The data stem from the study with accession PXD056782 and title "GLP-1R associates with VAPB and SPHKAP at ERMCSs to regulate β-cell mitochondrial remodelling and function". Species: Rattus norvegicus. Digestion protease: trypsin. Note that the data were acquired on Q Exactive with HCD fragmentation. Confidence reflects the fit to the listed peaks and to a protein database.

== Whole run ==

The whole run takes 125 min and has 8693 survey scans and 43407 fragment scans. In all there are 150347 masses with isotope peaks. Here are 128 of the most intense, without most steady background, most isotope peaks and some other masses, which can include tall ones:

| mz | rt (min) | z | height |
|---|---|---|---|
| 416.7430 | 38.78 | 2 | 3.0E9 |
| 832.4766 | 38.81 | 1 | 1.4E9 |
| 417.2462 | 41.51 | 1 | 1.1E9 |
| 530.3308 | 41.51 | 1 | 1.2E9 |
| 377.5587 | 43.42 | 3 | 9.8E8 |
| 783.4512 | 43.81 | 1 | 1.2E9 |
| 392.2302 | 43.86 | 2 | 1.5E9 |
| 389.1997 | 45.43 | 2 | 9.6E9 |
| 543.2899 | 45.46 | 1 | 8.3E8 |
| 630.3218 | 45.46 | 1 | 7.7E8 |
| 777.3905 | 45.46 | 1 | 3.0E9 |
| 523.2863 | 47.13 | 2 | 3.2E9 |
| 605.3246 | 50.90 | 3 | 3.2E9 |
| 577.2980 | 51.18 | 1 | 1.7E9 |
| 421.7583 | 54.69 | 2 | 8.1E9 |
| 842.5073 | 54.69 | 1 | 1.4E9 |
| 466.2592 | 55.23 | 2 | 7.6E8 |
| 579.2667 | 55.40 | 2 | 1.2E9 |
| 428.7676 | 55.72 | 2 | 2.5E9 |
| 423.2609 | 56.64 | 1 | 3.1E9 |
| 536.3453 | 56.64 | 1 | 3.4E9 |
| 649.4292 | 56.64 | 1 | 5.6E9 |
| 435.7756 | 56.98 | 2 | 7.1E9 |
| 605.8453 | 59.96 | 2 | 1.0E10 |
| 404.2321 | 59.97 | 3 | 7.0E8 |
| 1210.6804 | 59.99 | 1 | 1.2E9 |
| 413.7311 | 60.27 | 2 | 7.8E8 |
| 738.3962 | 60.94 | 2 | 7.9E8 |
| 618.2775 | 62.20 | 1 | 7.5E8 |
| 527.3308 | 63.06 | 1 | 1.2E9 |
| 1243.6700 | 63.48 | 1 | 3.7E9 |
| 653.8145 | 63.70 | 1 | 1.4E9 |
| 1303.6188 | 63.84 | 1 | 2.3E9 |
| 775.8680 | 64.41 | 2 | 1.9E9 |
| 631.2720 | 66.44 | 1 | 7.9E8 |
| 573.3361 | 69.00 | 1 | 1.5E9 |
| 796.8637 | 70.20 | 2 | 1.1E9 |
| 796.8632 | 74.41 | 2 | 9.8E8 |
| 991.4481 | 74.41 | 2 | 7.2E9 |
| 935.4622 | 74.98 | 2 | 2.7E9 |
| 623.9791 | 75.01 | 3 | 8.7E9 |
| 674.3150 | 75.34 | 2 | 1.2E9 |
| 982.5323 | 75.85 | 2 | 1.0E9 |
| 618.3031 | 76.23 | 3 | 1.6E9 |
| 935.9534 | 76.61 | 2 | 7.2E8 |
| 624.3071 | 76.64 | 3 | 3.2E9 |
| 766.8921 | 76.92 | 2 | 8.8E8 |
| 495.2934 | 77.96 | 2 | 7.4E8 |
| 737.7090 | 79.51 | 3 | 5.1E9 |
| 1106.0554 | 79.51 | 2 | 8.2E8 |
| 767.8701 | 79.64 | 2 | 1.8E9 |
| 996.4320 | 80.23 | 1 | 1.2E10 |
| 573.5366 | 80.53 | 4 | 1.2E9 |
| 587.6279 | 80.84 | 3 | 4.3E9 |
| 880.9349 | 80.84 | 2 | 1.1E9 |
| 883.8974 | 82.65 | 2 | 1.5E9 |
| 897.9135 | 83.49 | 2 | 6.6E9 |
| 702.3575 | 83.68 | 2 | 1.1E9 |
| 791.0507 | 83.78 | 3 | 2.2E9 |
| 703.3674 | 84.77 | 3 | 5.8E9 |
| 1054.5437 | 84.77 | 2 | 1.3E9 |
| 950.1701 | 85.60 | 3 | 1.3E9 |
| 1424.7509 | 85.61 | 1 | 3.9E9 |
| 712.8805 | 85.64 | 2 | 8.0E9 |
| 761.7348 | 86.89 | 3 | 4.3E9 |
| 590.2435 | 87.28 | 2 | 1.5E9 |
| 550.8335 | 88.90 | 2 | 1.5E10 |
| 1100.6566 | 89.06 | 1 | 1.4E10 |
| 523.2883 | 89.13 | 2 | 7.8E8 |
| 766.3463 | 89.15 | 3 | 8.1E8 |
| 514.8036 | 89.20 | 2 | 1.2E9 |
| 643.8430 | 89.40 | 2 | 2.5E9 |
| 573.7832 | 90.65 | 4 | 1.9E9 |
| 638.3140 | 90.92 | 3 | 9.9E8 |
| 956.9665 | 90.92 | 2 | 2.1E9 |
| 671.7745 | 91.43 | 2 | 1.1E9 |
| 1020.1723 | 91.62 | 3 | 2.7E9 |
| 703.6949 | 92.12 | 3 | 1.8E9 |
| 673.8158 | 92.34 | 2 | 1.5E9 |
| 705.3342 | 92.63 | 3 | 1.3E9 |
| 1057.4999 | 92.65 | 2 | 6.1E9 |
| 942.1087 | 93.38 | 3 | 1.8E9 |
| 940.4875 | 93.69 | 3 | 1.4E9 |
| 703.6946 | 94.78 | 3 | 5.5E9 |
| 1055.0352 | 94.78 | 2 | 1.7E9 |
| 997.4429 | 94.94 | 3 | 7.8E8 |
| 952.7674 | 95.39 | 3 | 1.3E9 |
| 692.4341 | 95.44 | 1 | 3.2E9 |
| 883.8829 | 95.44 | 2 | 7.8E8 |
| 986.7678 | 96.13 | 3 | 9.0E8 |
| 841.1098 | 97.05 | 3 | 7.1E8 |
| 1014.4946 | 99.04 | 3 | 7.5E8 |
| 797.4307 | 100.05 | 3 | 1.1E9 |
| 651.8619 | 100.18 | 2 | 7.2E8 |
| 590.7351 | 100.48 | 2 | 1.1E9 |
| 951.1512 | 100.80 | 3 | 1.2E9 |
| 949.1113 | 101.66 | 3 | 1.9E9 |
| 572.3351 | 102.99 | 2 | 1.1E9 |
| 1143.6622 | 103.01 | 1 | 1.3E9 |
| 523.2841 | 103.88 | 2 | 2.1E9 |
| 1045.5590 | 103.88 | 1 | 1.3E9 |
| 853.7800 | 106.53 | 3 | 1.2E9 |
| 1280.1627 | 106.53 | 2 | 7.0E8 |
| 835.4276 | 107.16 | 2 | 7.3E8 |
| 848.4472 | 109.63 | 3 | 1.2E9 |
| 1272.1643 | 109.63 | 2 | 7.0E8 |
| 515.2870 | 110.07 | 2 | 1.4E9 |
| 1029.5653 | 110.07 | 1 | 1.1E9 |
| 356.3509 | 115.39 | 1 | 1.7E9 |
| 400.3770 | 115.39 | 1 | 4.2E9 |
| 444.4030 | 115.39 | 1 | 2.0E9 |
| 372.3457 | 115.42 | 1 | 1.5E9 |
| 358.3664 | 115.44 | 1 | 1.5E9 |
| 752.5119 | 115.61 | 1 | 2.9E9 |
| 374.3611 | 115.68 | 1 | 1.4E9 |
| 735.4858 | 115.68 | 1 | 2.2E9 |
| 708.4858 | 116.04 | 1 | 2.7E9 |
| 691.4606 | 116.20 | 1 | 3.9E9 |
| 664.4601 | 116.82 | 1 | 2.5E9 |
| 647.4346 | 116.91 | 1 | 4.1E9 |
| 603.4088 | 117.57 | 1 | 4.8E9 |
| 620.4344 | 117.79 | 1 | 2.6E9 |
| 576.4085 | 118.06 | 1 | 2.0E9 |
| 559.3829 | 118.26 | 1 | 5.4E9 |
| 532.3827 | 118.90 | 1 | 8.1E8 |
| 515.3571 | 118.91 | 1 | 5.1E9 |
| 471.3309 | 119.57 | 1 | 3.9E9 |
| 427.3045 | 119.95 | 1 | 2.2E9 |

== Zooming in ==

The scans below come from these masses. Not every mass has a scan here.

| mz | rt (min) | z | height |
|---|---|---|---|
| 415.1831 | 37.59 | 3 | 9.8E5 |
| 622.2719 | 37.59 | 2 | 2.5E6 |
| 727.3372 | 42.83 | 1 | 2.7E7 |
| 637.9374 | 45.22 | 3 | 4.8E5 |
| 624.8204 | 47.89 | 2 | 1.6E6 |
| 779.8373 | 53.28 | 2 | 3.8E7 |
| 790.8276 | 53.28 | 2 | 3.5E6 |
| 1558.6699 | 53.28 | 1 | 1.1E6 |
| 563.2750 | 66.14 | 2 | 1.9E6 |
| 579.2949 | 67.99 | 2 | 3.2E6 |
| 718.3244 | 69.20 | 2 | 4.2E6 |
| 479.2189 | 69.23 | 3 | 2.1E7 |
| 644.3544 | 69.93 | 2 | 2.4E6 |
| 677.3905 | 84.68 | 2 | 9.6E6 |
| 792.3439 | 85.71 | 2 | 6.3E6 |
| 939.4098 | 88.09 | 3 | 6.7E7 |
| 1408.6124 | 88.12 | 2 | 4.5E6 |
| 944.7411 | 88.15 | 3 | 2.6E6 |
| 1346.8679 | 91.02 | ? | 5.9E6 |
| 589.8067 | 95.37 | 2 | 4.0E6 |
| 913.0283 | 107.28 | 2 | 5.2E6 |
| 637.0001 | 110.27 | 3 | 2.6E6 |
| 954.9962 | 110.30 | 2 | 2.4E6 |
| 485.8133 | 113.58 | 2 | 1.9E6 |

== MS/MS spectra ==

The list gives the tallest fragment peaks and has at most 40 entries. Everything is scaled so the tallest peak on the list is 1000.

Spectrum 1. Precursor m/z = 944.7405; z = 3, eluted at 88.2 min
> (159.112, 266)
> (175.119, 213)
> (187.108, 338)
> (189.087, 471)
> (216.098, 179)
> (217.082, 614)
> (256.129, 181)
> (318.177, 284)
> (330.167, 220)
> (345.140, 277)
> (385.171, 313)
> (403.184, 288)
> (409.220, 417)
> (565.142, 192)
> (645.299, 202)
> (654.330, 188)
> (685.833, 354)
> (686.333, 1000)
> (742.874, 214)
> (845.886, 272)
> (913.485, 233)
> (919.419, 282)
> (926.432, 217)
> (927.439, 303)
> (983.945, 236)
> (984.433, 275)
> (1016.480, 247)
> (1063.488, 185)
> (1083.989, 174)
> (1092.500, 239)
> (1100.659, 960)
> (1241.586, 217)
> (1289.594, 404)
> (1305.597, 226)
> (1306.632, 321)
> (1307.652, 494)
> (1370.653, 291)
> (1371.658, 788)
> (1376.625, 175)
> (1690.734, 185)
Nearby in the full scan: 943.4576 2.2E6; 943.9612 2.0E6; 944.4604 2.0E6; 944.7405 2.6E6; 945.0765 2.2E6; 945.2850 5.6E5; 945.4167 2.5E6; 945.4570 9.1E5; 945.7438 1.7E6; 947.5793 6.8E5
Leading candidate: SEQSSM[Oxidation]SIEFGQESPEHSLAMDFSR
Conf.: 0.99
Explained peaks: 175.119 = y1 | 189.087 = a2 | 217.082 = b2 | 330.167 = int(SIE) | 345.140 = b3 | 409.220 = y3 | 645.299 = y11^2+ | 845.886 = y15^2+ | 919.419 = y16^2+ | 926.432 = y8 | 983.945 = y17^2+ | 1063.488 = y9 | 1083.989 = y19^2+ | 1289.594 = y11 | 1376.625 = y12 | 1690.734 = y15

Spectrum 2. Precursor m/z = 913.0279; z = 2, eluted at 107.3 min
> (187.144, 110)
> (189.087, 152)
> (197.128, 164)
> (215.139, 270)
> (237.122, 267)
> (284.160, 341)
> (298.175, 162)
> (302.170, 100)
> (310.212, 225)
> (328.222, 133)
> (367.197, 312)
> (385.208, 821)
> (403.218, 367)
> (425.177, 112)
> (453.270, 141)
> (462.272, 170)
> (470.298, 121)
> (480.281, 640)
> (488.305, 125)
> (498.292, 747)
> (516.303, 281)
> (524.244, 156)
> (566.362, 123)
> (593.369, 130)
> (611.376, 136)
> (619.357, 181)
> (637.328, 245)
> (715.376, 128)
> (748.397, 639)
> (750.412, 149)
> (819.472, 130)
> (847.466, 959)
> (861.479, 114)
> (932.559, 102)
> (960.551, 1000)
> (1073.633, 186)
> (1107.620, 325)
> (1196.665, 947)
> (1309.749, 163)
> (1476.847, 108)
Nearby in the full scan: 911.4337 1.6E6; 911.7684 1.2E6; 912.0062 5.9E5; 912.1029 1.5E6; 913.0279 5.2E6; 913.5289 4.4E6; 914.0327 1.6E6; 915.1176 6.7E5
Leading candidate: STLTLIPLLGTHEVIFA
Conf.: 0.90
Explained peaks: 189.087 = b2 | 237.122 = y2 | 284.160 = b3-H2O | 302.170 = b3 | 310.212 = int(LTL-H2O) | 328.222 = int(LTL) | 385.208 = b4-H2O | 403.218 = b4 | 425.177 = int(GTHE) | 488.305 = a5 | 498.292 = b5-H2O | 516.303 = b5 | 611.376 = b6-H2O | 619.357 = int(PLLGTH) | 715.376 = y6 | 1196.665 = y11 | 1309.749 = y12

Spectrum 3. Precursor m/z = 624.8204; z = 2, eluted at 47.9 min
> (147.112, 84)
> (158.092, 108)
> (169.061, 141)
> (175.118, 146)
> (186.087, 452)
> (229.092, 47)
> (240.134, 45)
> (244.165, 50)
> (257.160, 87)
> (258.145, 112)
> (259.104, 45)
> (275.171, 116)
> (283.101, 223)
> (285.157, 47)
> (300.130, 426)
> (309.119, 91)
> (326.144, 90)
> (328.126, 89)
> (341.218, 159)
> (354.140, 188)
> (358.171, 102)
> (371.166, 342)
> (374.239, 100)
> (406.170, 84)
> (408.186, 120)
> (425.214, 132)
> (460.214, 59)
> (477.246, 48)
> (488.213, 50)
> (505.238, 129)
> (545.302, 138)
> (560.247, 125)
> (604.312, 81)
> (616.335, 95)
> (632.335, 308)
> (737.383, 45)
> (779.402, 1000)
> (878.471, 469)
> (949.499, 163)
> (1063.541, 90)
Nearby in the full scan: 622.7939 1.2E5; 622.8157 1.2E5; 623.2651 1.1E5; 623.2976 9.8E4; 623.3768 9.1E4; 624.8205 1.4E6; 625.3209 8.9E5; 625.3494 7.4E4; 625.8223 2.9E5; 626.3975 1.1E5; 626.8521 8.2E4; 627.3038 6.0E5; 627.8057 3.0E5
Leading candidate: ANNAVFSGNVQK
Conf.: 0.99
Explained peaks: 147.112 = y1 | 158.092 = a2 | 169.061 = b2-NH3 | 186.087 = b2 | 229.092 = int(NN) | 257.160 = y2-H2O | 258.145 = y2-NH3 | 259.104 = int(SGN) | 275.171 = y2 | 283.101 = b3-NH3 | 285.157 = int(NAV) | 300.130 = b3 | 354.140 = b4-NH3 | 358.171 = int(SGNV) | 371.166 = b4 | 374.239 = y3 | 406.170 = int(FSGN) | 545.302 = y5 | 632.335 = y6 | 779.402 = y7 | 878.471 = y8 | 949.499 = y9 | 1063.541 = y10

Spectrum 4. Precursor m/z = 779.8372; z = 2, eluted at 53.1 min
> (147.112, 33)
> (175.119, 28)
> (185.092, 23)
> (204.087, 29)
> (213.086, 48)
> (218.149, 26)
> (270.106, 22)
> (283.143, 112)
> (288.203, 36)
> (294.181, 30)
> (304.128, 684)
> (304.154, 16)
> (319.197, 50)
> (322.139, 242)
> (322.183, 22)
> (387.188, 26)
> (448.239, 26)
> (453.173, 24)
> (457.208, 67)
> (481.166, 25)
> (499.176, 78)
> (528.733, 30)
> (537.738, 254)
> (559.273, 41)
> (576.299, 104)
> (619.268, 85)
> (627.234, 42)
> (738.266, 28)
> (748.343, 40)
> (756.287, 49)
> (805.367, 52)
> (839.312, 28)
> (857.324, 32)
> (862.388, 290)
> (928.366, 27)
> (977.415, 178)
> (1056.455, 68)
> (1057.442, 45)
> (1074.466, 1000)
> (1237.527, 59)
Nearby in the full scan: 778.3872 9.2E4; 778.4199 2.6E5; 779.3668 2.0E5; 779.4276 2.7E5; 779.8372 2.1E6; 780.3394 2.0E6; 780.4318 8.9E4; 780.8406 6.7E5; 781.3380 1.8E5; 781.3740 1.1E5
Leading candidate: SSFYPDGGGDQETAK
Conf.: 0.99
Explained peaks: 147.112 = y1 | 185.092 = int(PD-CO) | 213.086 = int(PD) | 218.149 = y2 | 270.106 = int(PDG) | 304.128 = b3-H2O | 319.197 = y3 | 322.139 = b3 | 448.239 = y4 | 499.176 = int(PDGGGD) | 528.733 = y11-H2O^2+ | 537.738 = y11^2+ | 559.273 = y5-NH3 | 576.299 = y5 | 619.268 = y12^2+ | 748.343 = y7 | 805.367 = y8 | 862.388 = y9 | 977.415 = y10 | 1056.455 = y11-H2O | 1057.442 = y11-NH3 | 1074.466 = y11 | 1237.527 = y12

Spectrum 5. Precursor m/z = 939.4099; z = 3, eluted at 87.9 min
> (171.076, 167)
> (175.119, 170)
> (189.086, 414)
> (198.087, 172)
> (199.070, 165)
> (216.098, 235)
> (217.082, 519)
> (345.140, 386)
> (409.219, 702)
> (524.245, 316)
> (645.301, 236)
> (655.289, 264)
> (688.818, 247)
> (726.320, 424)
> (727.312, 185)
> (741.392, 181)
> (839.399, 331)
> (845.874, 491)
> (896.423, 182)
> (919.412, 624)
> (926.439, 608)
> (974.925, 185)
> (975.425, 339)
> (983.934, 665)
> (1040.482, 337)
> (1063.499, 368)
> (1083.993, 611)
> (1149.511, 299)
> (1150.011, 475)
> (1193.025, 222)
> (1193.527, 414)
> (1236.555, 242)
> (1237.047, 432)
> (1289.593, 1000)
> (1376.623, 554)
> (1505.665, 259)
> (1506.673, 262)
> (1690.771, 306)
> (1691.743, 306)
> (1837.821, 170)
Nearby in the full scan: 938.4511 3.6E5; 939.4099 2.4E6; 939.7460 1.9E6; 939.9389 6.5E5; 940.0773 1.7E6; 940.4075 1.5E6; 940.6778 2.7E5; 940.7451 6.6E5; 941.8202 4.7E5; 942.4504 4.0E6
Against scan 1, this peptide measures about 15.99 Da lighter. The peaks in common include scan 1's y9, y11, y11^2+, y12, y15^2+, y16^2+, y17^2+ and y19^2+.
Leading candidate: SEQSSMSIEFGQESPEHSLAMDFSR
Conf.: 0.99
Explained peaks: 175.119 = y1 | 189.086 = a2 | 198.087 = int(QS-H2O) | 199.070 = b2-H2O | 216.098 = int(QS) | 217.082 = b2 | 345.140 = b3 | 409.219 = y3 | 524.245 = y4 | 645.301 = y11^2+ | 655.289 = y5 | 688.818 = y12^2+ | 726.320 = y6 | 839.399 = y7 | 845.874 = y15^2+ | 919.412 = y16^2+ | 926.439 = y8 | 974.925 = y17-H2O^2+ | 975.425 = y17-NH3^2+ | 983.934 = y17^2+ | 1040.482 = y18^2+ | 1063.499 = y9 | 1083.993 = y19^2+ | 1149.511 = y20^2+ | 1150.011 = y20^2+ isotope | 1193.025 = y21^2+ | 1193.527 = y21^2+ isotope | 1236.555 = y22^2+ | 1237.047 = y22^2+ isotope | 1289.593 = y11 | 1376.623 = y12 | 1505.665 = y13 | 1506.673 = y13 isotope | 1837.821 = y16

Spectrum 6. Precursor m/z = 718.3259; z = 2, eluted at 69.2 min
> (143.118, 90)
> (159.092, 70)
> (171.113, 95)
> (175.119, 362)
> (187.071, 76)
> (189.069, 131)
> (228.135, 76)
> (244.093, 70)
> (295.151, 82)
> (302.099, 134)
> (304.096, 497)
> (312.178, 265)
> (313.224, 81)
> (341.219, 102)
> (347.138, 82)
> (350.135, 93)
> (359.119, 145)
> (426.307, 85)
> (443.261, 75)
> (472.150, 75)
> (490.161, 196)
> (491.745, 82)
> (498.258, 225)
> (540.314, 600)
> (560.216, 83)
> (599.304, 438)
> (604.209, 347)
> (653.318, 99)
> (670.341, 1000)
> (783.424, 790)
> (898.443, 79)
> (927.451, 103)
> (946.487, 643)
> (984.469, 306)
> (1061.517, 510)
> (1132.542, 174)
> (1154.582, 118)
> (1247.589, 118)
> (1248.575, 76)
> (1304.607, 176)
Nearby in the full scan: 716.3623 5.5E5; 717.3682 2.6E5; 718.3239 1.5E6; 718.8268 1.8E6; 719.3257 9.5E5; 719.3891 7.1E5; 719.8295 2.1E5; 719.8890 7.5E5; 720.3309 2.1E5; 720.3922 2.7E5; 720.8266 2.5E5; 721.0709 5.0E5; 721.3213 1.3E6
Leading candidate: MGDADYLATWHR
Conf.: 0.99
Explained peaks: 159.092 = Imm-W | 175.119 = y1 | 187.071 = int(DA) | 189.069 = b2 | 244.093 = int(GDA) | 295.151 = y2-NH3 | 302.099 = int(DAD) | 304.096 = b3 | 312.178 = y2 | 350.135 = int(ADY) | 359.119 = int(GDAD) | 472.150 = b5-H2O | 490.161 = b5 | 498.258 = y3 | 599.304 = y4 | 653.318 = y5-NH3 | 670.341 = y5 | 783.424 = y6 | 946.487 = y7 | 1061.517 = y8 | 1132.542 = y9 | 1247.589 = y10 | 1304.607 = y11

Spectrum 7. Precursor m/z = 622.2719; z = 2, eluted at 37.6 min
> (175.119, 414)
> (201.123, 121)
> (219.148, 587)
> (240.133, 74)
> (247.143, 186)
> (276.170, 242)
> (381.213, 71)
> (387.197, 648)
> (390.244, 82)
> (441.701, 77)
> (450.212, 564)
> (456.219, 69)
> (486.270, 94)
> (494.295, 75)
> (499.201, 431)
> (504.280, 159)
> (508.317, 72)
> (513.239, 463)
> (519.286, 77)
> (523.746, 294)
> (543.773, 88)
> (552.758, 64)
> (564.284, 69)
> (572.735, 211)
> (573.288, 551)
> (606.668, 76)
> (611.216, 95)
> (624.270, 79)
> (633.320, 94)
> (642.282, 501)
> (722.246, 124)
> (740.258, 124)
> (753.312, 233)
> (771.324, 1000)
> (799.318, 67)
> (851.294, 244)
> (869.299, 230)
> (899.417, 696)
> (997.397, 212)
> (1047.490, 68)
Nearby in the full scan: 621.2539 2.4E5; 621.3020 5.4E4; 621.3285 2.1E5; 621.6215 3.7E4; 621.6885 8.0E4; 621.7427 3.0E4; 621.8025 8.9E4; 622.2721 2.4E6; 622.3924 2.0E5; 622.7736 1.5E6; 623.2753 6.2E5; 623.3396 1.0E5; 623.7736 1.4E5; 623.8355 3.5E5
Leading candidate: VFKEEGS[Phospho]PDR
Conf.: 0.99
Explained peaks: 175.119 = y1 | 219.148 = a2 | 247.143 = b2 | 276.170 = int(FK) | 387.197 = y3 | 450.212 = y8-H3PO4^2+ | 456.219 = y4-H3PO4 | 486.270 = b4-H2O | 499.201 = y8^2+ | 504.280 = b4 | 513.239 = y5-H3PO4 | 523.746 = y9-H3PO4^2+ | 572.735 = y9^2+ | 611.216 = y5 | 633.320 = b5 | 642.282 = y6-H3PO4 | 722.246 = y6-H2O | 740.258 = y6 | 771.324 = y7-H3PO4 | 851.294 = y7-H2O | 869.299 = y7 | 899.417 = y8-H3PO4 | 997.397 = y8

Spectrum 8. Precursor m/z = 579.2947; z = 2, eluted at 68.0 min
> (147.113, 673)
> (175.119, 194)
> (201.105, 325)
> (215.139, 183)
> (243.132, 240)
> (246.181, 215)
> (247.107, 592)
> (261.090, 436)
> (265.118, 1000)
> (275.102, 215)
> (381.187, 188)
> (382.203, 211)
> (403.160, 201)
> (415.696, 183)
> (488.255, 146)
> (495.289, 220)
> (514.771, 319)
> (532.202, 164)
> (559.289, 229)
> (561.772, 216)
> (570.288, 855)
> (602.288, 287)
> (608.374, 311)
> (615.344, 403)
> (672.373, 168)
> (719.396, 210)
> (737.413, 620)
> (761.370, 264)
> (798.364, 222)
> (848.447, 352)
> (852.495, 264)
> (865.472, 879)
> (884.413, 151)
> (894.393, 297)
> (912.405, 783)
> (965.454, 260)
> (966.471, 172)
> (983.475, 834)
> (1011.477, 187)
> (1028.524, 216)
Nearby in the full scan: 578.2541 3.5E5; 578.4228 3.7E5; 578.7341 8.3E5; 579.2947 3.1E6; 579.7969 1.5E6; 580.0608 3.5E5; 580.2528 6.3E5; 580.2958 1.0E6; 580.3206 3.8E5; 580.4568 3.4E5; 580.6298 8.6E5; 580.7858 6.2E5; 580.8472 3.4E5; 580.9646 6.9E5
Leading candidate: no reliable match

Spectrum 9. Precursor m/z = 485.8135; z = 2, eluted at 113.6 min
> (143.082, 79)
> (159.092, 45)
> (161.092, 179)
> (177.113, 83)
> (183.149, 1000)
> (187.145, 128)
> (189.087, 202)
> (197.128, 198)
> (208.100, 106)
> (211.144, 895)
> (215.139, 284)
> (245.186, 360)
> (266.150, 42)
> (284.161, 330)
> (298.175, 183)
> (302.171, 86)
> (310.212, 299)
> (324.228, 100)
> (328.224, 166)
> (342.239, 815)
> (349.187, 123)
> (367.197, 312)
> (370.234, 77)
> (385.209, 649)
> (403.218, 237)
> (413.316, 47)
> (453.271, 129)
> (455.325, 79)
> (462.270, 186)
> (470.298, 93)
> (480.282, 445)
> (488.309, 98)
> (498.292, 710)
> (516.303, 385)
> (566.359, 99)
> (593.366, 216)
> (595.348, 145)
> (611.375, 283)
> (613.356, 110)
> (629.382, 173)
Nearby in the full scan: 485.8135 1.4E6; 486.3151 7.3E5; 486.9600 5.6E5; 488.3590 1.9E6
Compared with scan 2, the neutral mass is about 854.43 Da lighter. Shared peaks include that scan's b2, b3, b4 and b5. Shifted by that mass: scan 2's y11 to 342.239 (y3 here), y12 to 455.325 (y4 here).
Leading candidate: STLTLIPLL
Conf.: 0.99
Explained peaks: 161.092 = a2 | 183.149 = int(IP-CO) | 187.145 = int(TL-CO) | 189.087 = b2 | 197.128 = int(TL-H2O) | 211.144 = int(IP) | 215.139 = int(TL) | 245.186 = y2 | 284.161 = b3-H2O | 302.171 = b3 | 310.212 = int(LTL-H2O) | 324.228 = y3-H2O | 328.224 = int(LTL) | 342.239 = y3 | 385.209 = b4-H2O | 403.218 = b4 | 455.325 = y4 | 488.309 = a5 | 498.292 = b5-H2O | 516.303 = b5 | 611.375 = b6-H2O | 629.382 = b6

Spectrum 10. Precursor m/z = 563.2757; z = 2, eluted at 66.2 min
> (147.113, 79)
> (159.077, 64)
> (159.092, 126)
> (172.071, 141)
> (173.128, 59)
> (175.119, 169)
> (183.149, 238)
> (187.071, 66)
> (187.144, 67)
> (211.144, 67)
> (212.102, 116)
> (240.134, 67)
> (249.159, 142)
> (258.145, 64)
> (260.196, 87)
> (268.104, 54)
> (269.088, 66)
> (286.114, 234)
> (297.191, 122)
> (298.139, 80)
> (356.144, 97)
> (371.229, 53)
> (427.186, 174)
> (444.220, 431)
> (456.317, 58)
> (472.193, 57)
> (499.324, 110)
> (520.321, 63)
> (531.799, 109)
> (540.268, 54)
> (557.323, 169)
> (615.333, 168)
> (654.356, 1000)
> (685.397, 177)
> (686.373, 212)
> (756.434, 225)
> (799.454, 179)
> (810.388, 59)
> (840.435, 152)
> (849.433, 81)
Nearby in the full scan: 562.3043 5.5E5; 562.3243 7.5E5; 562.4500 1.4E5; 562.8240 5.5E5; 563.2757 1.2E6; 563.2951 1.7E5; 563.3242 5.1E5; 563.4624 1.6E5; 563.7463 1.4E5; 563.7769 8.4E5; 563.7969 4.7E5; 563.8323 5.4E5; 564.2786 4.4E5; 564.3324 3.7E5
Leading candidate: NGNWPIPGDR
Conf.: 0.98
Explained peaks: 159.092 = Imm-W | 172.071 = b2 | 175.119 = y1 | 183.149 = int(PI-CO) | 211.144 = int(PI) | 268.104 = b3-H2O | 269.088 = b3-NH3 | 286.114 = b3 | 444.220 = y4 | 472.193 = b4 | 654.356 = y6 | 840.435 = y7
Apparently also in the isolation window: GVTIASGGVLPR (2+, m/z 563.83): 258.145 = b3 | 371.229 = b4 | 685.397 = y7 | 756.434 = y8

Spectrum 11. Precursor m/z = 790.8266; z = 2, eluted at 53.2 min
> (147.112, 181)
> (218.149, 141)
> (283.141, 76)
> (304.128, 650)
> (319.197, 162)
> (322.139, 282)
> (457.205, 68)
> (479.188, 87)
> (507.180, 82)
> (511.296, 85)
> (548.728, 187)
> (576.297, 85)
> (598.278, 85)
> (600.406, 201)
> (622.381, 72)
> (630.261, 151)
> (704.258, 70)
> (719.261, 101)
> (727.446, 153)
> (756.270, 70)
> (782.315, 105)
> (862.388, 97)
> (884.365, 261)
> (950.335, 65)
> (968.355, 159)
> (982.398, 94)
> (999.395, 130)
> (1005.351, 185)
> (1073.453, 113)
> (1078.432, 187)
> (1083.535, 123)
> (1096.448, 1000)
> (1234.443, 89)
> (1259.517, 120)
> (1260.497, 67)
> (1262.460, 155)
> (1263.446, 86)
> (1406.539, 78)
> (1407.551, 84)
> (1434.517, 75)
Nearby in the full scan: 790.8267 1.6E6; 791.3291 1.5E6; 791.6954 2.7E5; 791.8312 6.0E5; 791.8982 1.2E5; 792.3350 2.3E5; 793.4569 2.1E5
Compared with scan 4, this peptide measures about 21.98 Da heavier. Recurring here: scan 4's b3, y1, y2, y3, y5 and y9. Shifted by that mass, divided by the ion's charge: that scan's y10 to 999.395, y11 to 1096.448, y11^2+ to 548.728, y12 to 1259.517, y12^2+ to 630.261.
Leading candidate: SSFYPDGGGDQETAK with a sodium ion in place of a proton (+21.982 Da); the site is not settled
Conf.: 0.90
Explained peaks: 147.112 = y1 | 218.149 = y2 | 304.128 = b3-H2O | 319.197 = y3 | 322.139 = b3 | 548.728 = y11^2+ | 576.297 = y5 | 630.261 = y12^2+ | 719.261 = b6 | 782.315 = precursor-NH3^2+ | 862.388 = y9 | 999.395 = y10 | 1005.351 = b10 | 1078.432 = y11-H2O | 1096.448 = y11 | 1259.517 = y12 | 1262.460 = b12

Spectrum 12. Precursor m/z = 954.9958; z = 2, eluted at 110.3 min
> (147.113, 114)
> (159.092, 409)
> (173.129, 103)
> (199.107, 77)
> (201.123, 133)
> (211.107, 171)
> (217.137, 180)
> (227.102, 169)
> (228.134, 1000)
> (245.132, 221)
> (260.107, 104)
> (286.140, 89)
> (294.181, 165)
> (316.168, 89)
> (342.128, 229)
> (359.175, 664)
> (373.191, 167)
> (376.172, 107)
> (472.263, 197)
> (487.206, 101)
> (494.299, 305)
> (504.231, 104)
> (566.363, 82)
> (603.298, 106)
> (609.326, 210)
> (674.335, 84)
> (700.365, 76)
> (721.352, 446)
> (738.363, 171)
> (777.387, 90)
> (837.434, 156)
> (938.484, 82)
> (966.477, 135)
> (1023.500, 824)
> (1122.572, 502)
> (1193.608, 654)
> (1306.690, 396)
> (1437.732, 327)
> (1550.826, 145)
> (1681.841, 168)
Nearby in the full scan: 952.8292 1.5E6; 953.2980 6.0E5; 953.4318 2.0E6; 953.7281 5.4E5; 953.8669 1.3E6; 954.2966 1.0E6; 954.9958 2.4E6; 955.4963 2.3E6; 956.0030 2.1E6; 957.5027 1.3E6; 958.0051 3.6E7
Leading candidate: VQMIMLAVGEVEDSIFK
Conf.: 0.99
Explained peaks: 147.113 = y1 | 173.129 = int(SI-CO) | 201.123 = int(SI) | 211.107 = b2-NH3 | 217.137 = int(MI-CO) | 228.134 = b2 | 245.132 = int(MI) | 260.107 = int(QM) | 286.140 = int(VGE) | 294.181 = y2 | 316.168 = int(MLA) | 359.175 = b3 | 373.191 = int(QMI) | 376.172 = int(MIM) | 472.263 = b4 | 494.299 = y4 | 504.231 = int(QMIM) | 603.298 = b5 | 609.326 = y5 | 738.363 = y6 | 837.434 = y7 | 966.477 = y8 | 1023.500 = y9 | 1122.572 = y10 | 1193.608 = y11 | 1306.690 = y12 | 1437.732 = y13 | 1550.826 = y14 | 1681.841 = y15

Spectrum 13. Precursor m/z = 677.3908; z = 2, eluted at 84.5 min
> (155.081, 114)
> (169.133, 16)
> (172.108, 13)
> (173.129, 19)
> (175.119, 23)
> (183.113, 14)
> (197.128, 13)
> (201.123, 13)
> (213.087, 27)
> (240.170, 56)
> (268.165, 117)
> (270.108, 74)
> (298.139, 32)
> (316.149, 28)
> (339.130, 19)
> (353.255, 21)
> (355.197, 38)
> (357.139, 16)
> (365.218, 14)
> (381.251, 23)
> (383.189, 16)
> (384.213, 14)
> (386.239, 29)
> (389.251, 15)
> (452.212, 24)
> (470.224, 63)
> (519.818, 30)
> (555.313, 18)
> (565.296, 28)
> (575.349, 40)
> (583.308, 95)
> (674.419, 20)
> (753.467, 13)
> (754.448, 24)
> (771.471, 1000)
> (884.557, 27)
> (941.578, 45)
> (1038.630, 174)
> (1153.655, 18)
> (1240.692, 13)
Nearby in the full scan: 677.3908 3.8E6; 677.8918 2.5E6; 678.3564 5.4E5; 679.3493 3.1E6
Leading candidate: LSDPGIPVSVLTR
Conf.: 0.99
Explained peaks: 155.081 = int(PG) | 169.133 = int(PV-CO) | 173.129 = a2 | 175.119 = y1 | 183.113 = b2-H2O | 197.128 = int(PV) | 201.123 = b2 | 213.087 = int(DP) | 268.165 = int(PGI) | 270.108 = int(DPG) | 298.139 = b3-H2O | 316.149 = b3 | 357.139 = int(SDPG) | 365.218 = int(PGIP) | 383.189 = int(DPGI) | 386.239 = y7^2+ | 389.251 = y3 | 452.212 = b5-H2O | 470.224 = b5 | 519.818 = y10^2+ | 555.313 = a6 | 565.296 = b6-H2O | 575.349 = y5 | 583.308 = b6 | 674.419 = y6 | 753.467 = y7-H2O | 754.448 = y7-NH3 | 771.471 = y7 | 884.557 = y8 | 941.578 = y9 | 1038.630 = y10 | 1153.655 = y11 | 1240.692 = y12

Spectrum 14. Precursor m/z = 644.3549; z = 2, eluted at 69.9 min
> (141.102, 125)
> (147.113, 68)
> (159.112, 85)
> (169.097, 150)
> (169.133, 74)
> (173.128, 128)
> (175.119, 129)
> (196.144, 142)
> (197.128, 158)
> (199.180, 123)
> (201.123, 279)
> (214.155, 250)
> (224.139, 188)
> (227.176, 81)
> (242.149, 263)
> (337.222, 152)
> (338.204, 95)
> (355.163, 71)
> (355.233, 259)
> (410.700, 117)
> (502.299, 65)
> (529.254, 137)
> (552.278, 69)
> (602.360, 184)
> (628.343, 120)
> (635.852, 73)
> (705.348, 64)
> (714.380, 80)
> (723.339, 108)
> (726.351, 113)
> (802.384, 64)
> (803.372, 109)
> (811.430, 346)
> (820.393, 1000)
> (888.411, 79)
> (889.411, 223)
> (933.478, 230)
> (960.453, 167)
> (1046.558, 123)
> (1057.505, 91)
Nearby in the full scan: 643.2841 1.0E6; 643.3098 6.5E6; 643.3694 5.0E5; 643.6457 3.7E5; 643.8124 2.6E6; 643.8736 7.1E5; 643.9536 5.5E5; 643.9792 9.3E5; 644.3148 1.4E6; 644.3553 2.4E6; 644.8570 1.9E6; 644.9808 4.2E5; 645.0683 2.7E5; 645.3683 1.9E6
Leading candidate: QLILPGNSGNFK
Conf.: 0.99
Explained peaks: 147.113 = y1 | 199.180 = int(LI-CO) | 214.155 = a2 | 224.139 = b2-H2O | 227.176 = int(LI) | 242.149 = b2 | 337.222 = b3-H2O | 338.204 = b3-NH3 | 355.233 = b3 | 410.700 = y8^2+ | 552.278 = y5 | 723.339 = y7 | 802.384 = y8-H2O | 803.372 = y8-NH3 | 820.393 = y8 | 933.478 = y9 | 1046.558 = y10

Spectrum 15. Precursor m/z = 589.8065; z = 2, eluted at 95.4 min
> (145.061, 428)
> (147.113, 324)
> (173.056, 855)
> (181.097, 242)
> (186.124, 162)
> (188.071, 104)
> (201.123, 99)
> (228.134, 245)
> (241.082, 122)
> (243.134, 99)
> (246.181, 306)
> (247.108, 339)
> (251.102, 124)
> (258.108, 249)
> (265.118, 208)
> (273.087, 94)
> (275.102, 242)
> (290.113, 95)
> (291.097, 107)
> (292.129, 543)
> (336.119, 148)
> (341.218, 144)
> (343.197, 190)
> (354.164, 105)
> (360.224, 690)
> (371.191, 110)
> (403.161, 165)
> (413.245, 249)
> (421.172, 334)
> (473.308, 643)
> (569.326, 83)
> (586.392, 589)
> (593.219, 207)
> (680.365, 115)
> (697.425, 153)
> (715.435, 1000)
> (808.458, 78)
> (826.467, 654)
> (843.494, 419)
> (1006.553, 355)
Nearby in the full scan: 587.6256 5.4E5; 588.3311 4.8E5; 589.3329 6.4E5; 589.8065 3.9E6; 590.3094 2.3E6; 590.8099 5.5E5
Leading candidate: [Carbamyl]-EYQELLNVK
Conf.: 0.90
Explained peaks: 145.061 = a1 | 147.113 = y1 | 173.056 = b1 | 228.134 = int(LN) | 243.134 = int(EL) | 246.181 = y2 | 258.108 = int(QE) | 292.129 = int(YQ) | 336.119 = b2 | 341.218 = int(LLN) | 343.197 = y3-NH3 | 360.224 = y3 | 371.191 = int(QEL) | 403.161 = int(YQE-H2O) | 413.245 = y7-H2O^2+ | 421.172 = int(YQE) | 473.308 = y4 | 586.392 = y5 | 593.219 = b4 | 697.425 = y6-H2O | 715.435 = y6 | 826.467 = y7-NH3 | 843.494 = y7 | 1006.553 = y8

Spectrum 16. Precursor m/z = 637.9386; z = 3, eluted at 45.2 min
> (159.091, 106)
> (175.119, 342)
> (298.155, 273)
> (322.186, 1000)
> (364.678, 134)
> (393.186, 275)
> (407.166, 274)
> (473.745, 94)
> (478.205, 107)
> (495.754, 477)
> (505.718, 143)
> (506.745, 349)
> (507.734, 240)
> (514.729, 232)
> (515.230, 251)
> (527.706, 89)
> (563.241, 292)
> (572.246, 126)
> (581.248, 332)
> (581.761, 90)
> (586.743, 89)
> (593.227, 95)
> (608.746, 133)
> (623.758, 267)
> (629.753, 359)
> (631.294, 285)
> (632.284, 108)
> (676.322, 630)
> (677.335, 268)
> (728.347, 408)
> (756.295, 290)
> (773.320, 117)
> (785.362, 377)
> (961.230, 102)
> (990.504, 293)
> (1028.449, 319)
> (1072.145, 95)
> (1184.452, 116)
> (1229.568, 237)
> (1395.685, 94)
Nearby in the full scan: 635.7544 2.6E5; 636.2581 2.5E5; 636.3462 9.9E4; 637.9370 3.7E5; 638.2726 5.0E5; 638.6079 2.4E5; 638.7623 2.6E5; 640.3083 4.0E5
Leading candidate: DGPHADYQGGEGPGHDFR
Conf.: 0.99
Explained peaks: 175.119 = y1 | 322.186 = y2 | 364.678 = y6^2+ | 393.186 = y7^2+ | 407.166 = b4 | 478.205 = b5 | 505.718 = y10-H2O^2+ | 514.729 = y10^2+ | 515.230 = y10^2+ isotope | 593.227 = b6 | 631.294 = y5 | 728.347 = y6 | 756.295 = b7 | 785.362 = y7 | 1028.449 = y10 | 1184.452 = b12

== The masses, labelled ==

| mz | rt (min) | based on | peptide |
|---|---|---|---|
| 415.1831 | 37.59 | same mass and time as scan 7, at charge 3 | VFKEEGS[Phospho]PDR |
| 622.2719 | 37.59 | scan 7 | VFKEEGS[Phospho]PDR |
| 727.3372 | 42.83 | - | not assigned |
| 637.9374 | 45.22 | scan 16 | DGPHADYQGGEGPGHDFR |
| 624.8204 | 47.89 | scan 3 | ANNAVFSGNVQK |
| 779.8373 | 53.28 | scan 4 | SSFYPDGGGDQETAK |
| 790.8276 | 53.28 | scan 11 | SSFYPDGGGDQETAK and a sodium ion in place of a proton (+21.982 Da), position not fixed by the fragments |
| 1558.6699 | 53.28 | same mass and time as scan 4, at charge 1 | SSFYPDGGGDQETAK |
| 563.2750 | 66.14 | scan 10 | NGNWPIPGDR |
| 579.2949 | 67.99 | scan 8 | not assigned |
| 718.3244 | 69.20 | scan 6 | MGDADYLATWHR |
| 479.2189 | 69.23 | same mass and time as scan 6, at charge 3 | MGDADYLATWHR |
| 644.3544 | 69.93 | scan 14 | QLILPGNSGNFK |
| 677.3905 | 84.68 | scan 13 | LSDPGIPVSVLTR |
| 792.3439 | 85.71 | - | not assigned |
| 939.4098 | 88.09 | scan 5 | SEQSSMSIEFGQESPEHSLAMDFSR |
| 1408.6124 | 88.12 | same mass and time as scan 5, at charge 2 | SEQSSMSIEFGQESPEHSLAMDFSR |
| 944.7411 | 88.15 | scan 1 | SEQSSM[Oxidation]SIEFGQESPEHSLAMDFSR |
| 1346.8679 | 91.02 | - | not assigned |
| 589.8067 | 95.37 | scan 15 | [Carbamyl]-EYQELLNVK |
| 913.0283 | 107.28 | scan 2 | STLTLIPLLGTHEVIFA |
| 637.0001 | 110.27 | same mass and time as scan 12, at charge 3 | VQMIMLAVGEVEDSIFK |
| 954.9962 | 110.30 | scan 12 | VQMIMLAVGEVEDSIFK |
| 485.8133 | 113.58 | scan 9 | STLTLIPLL |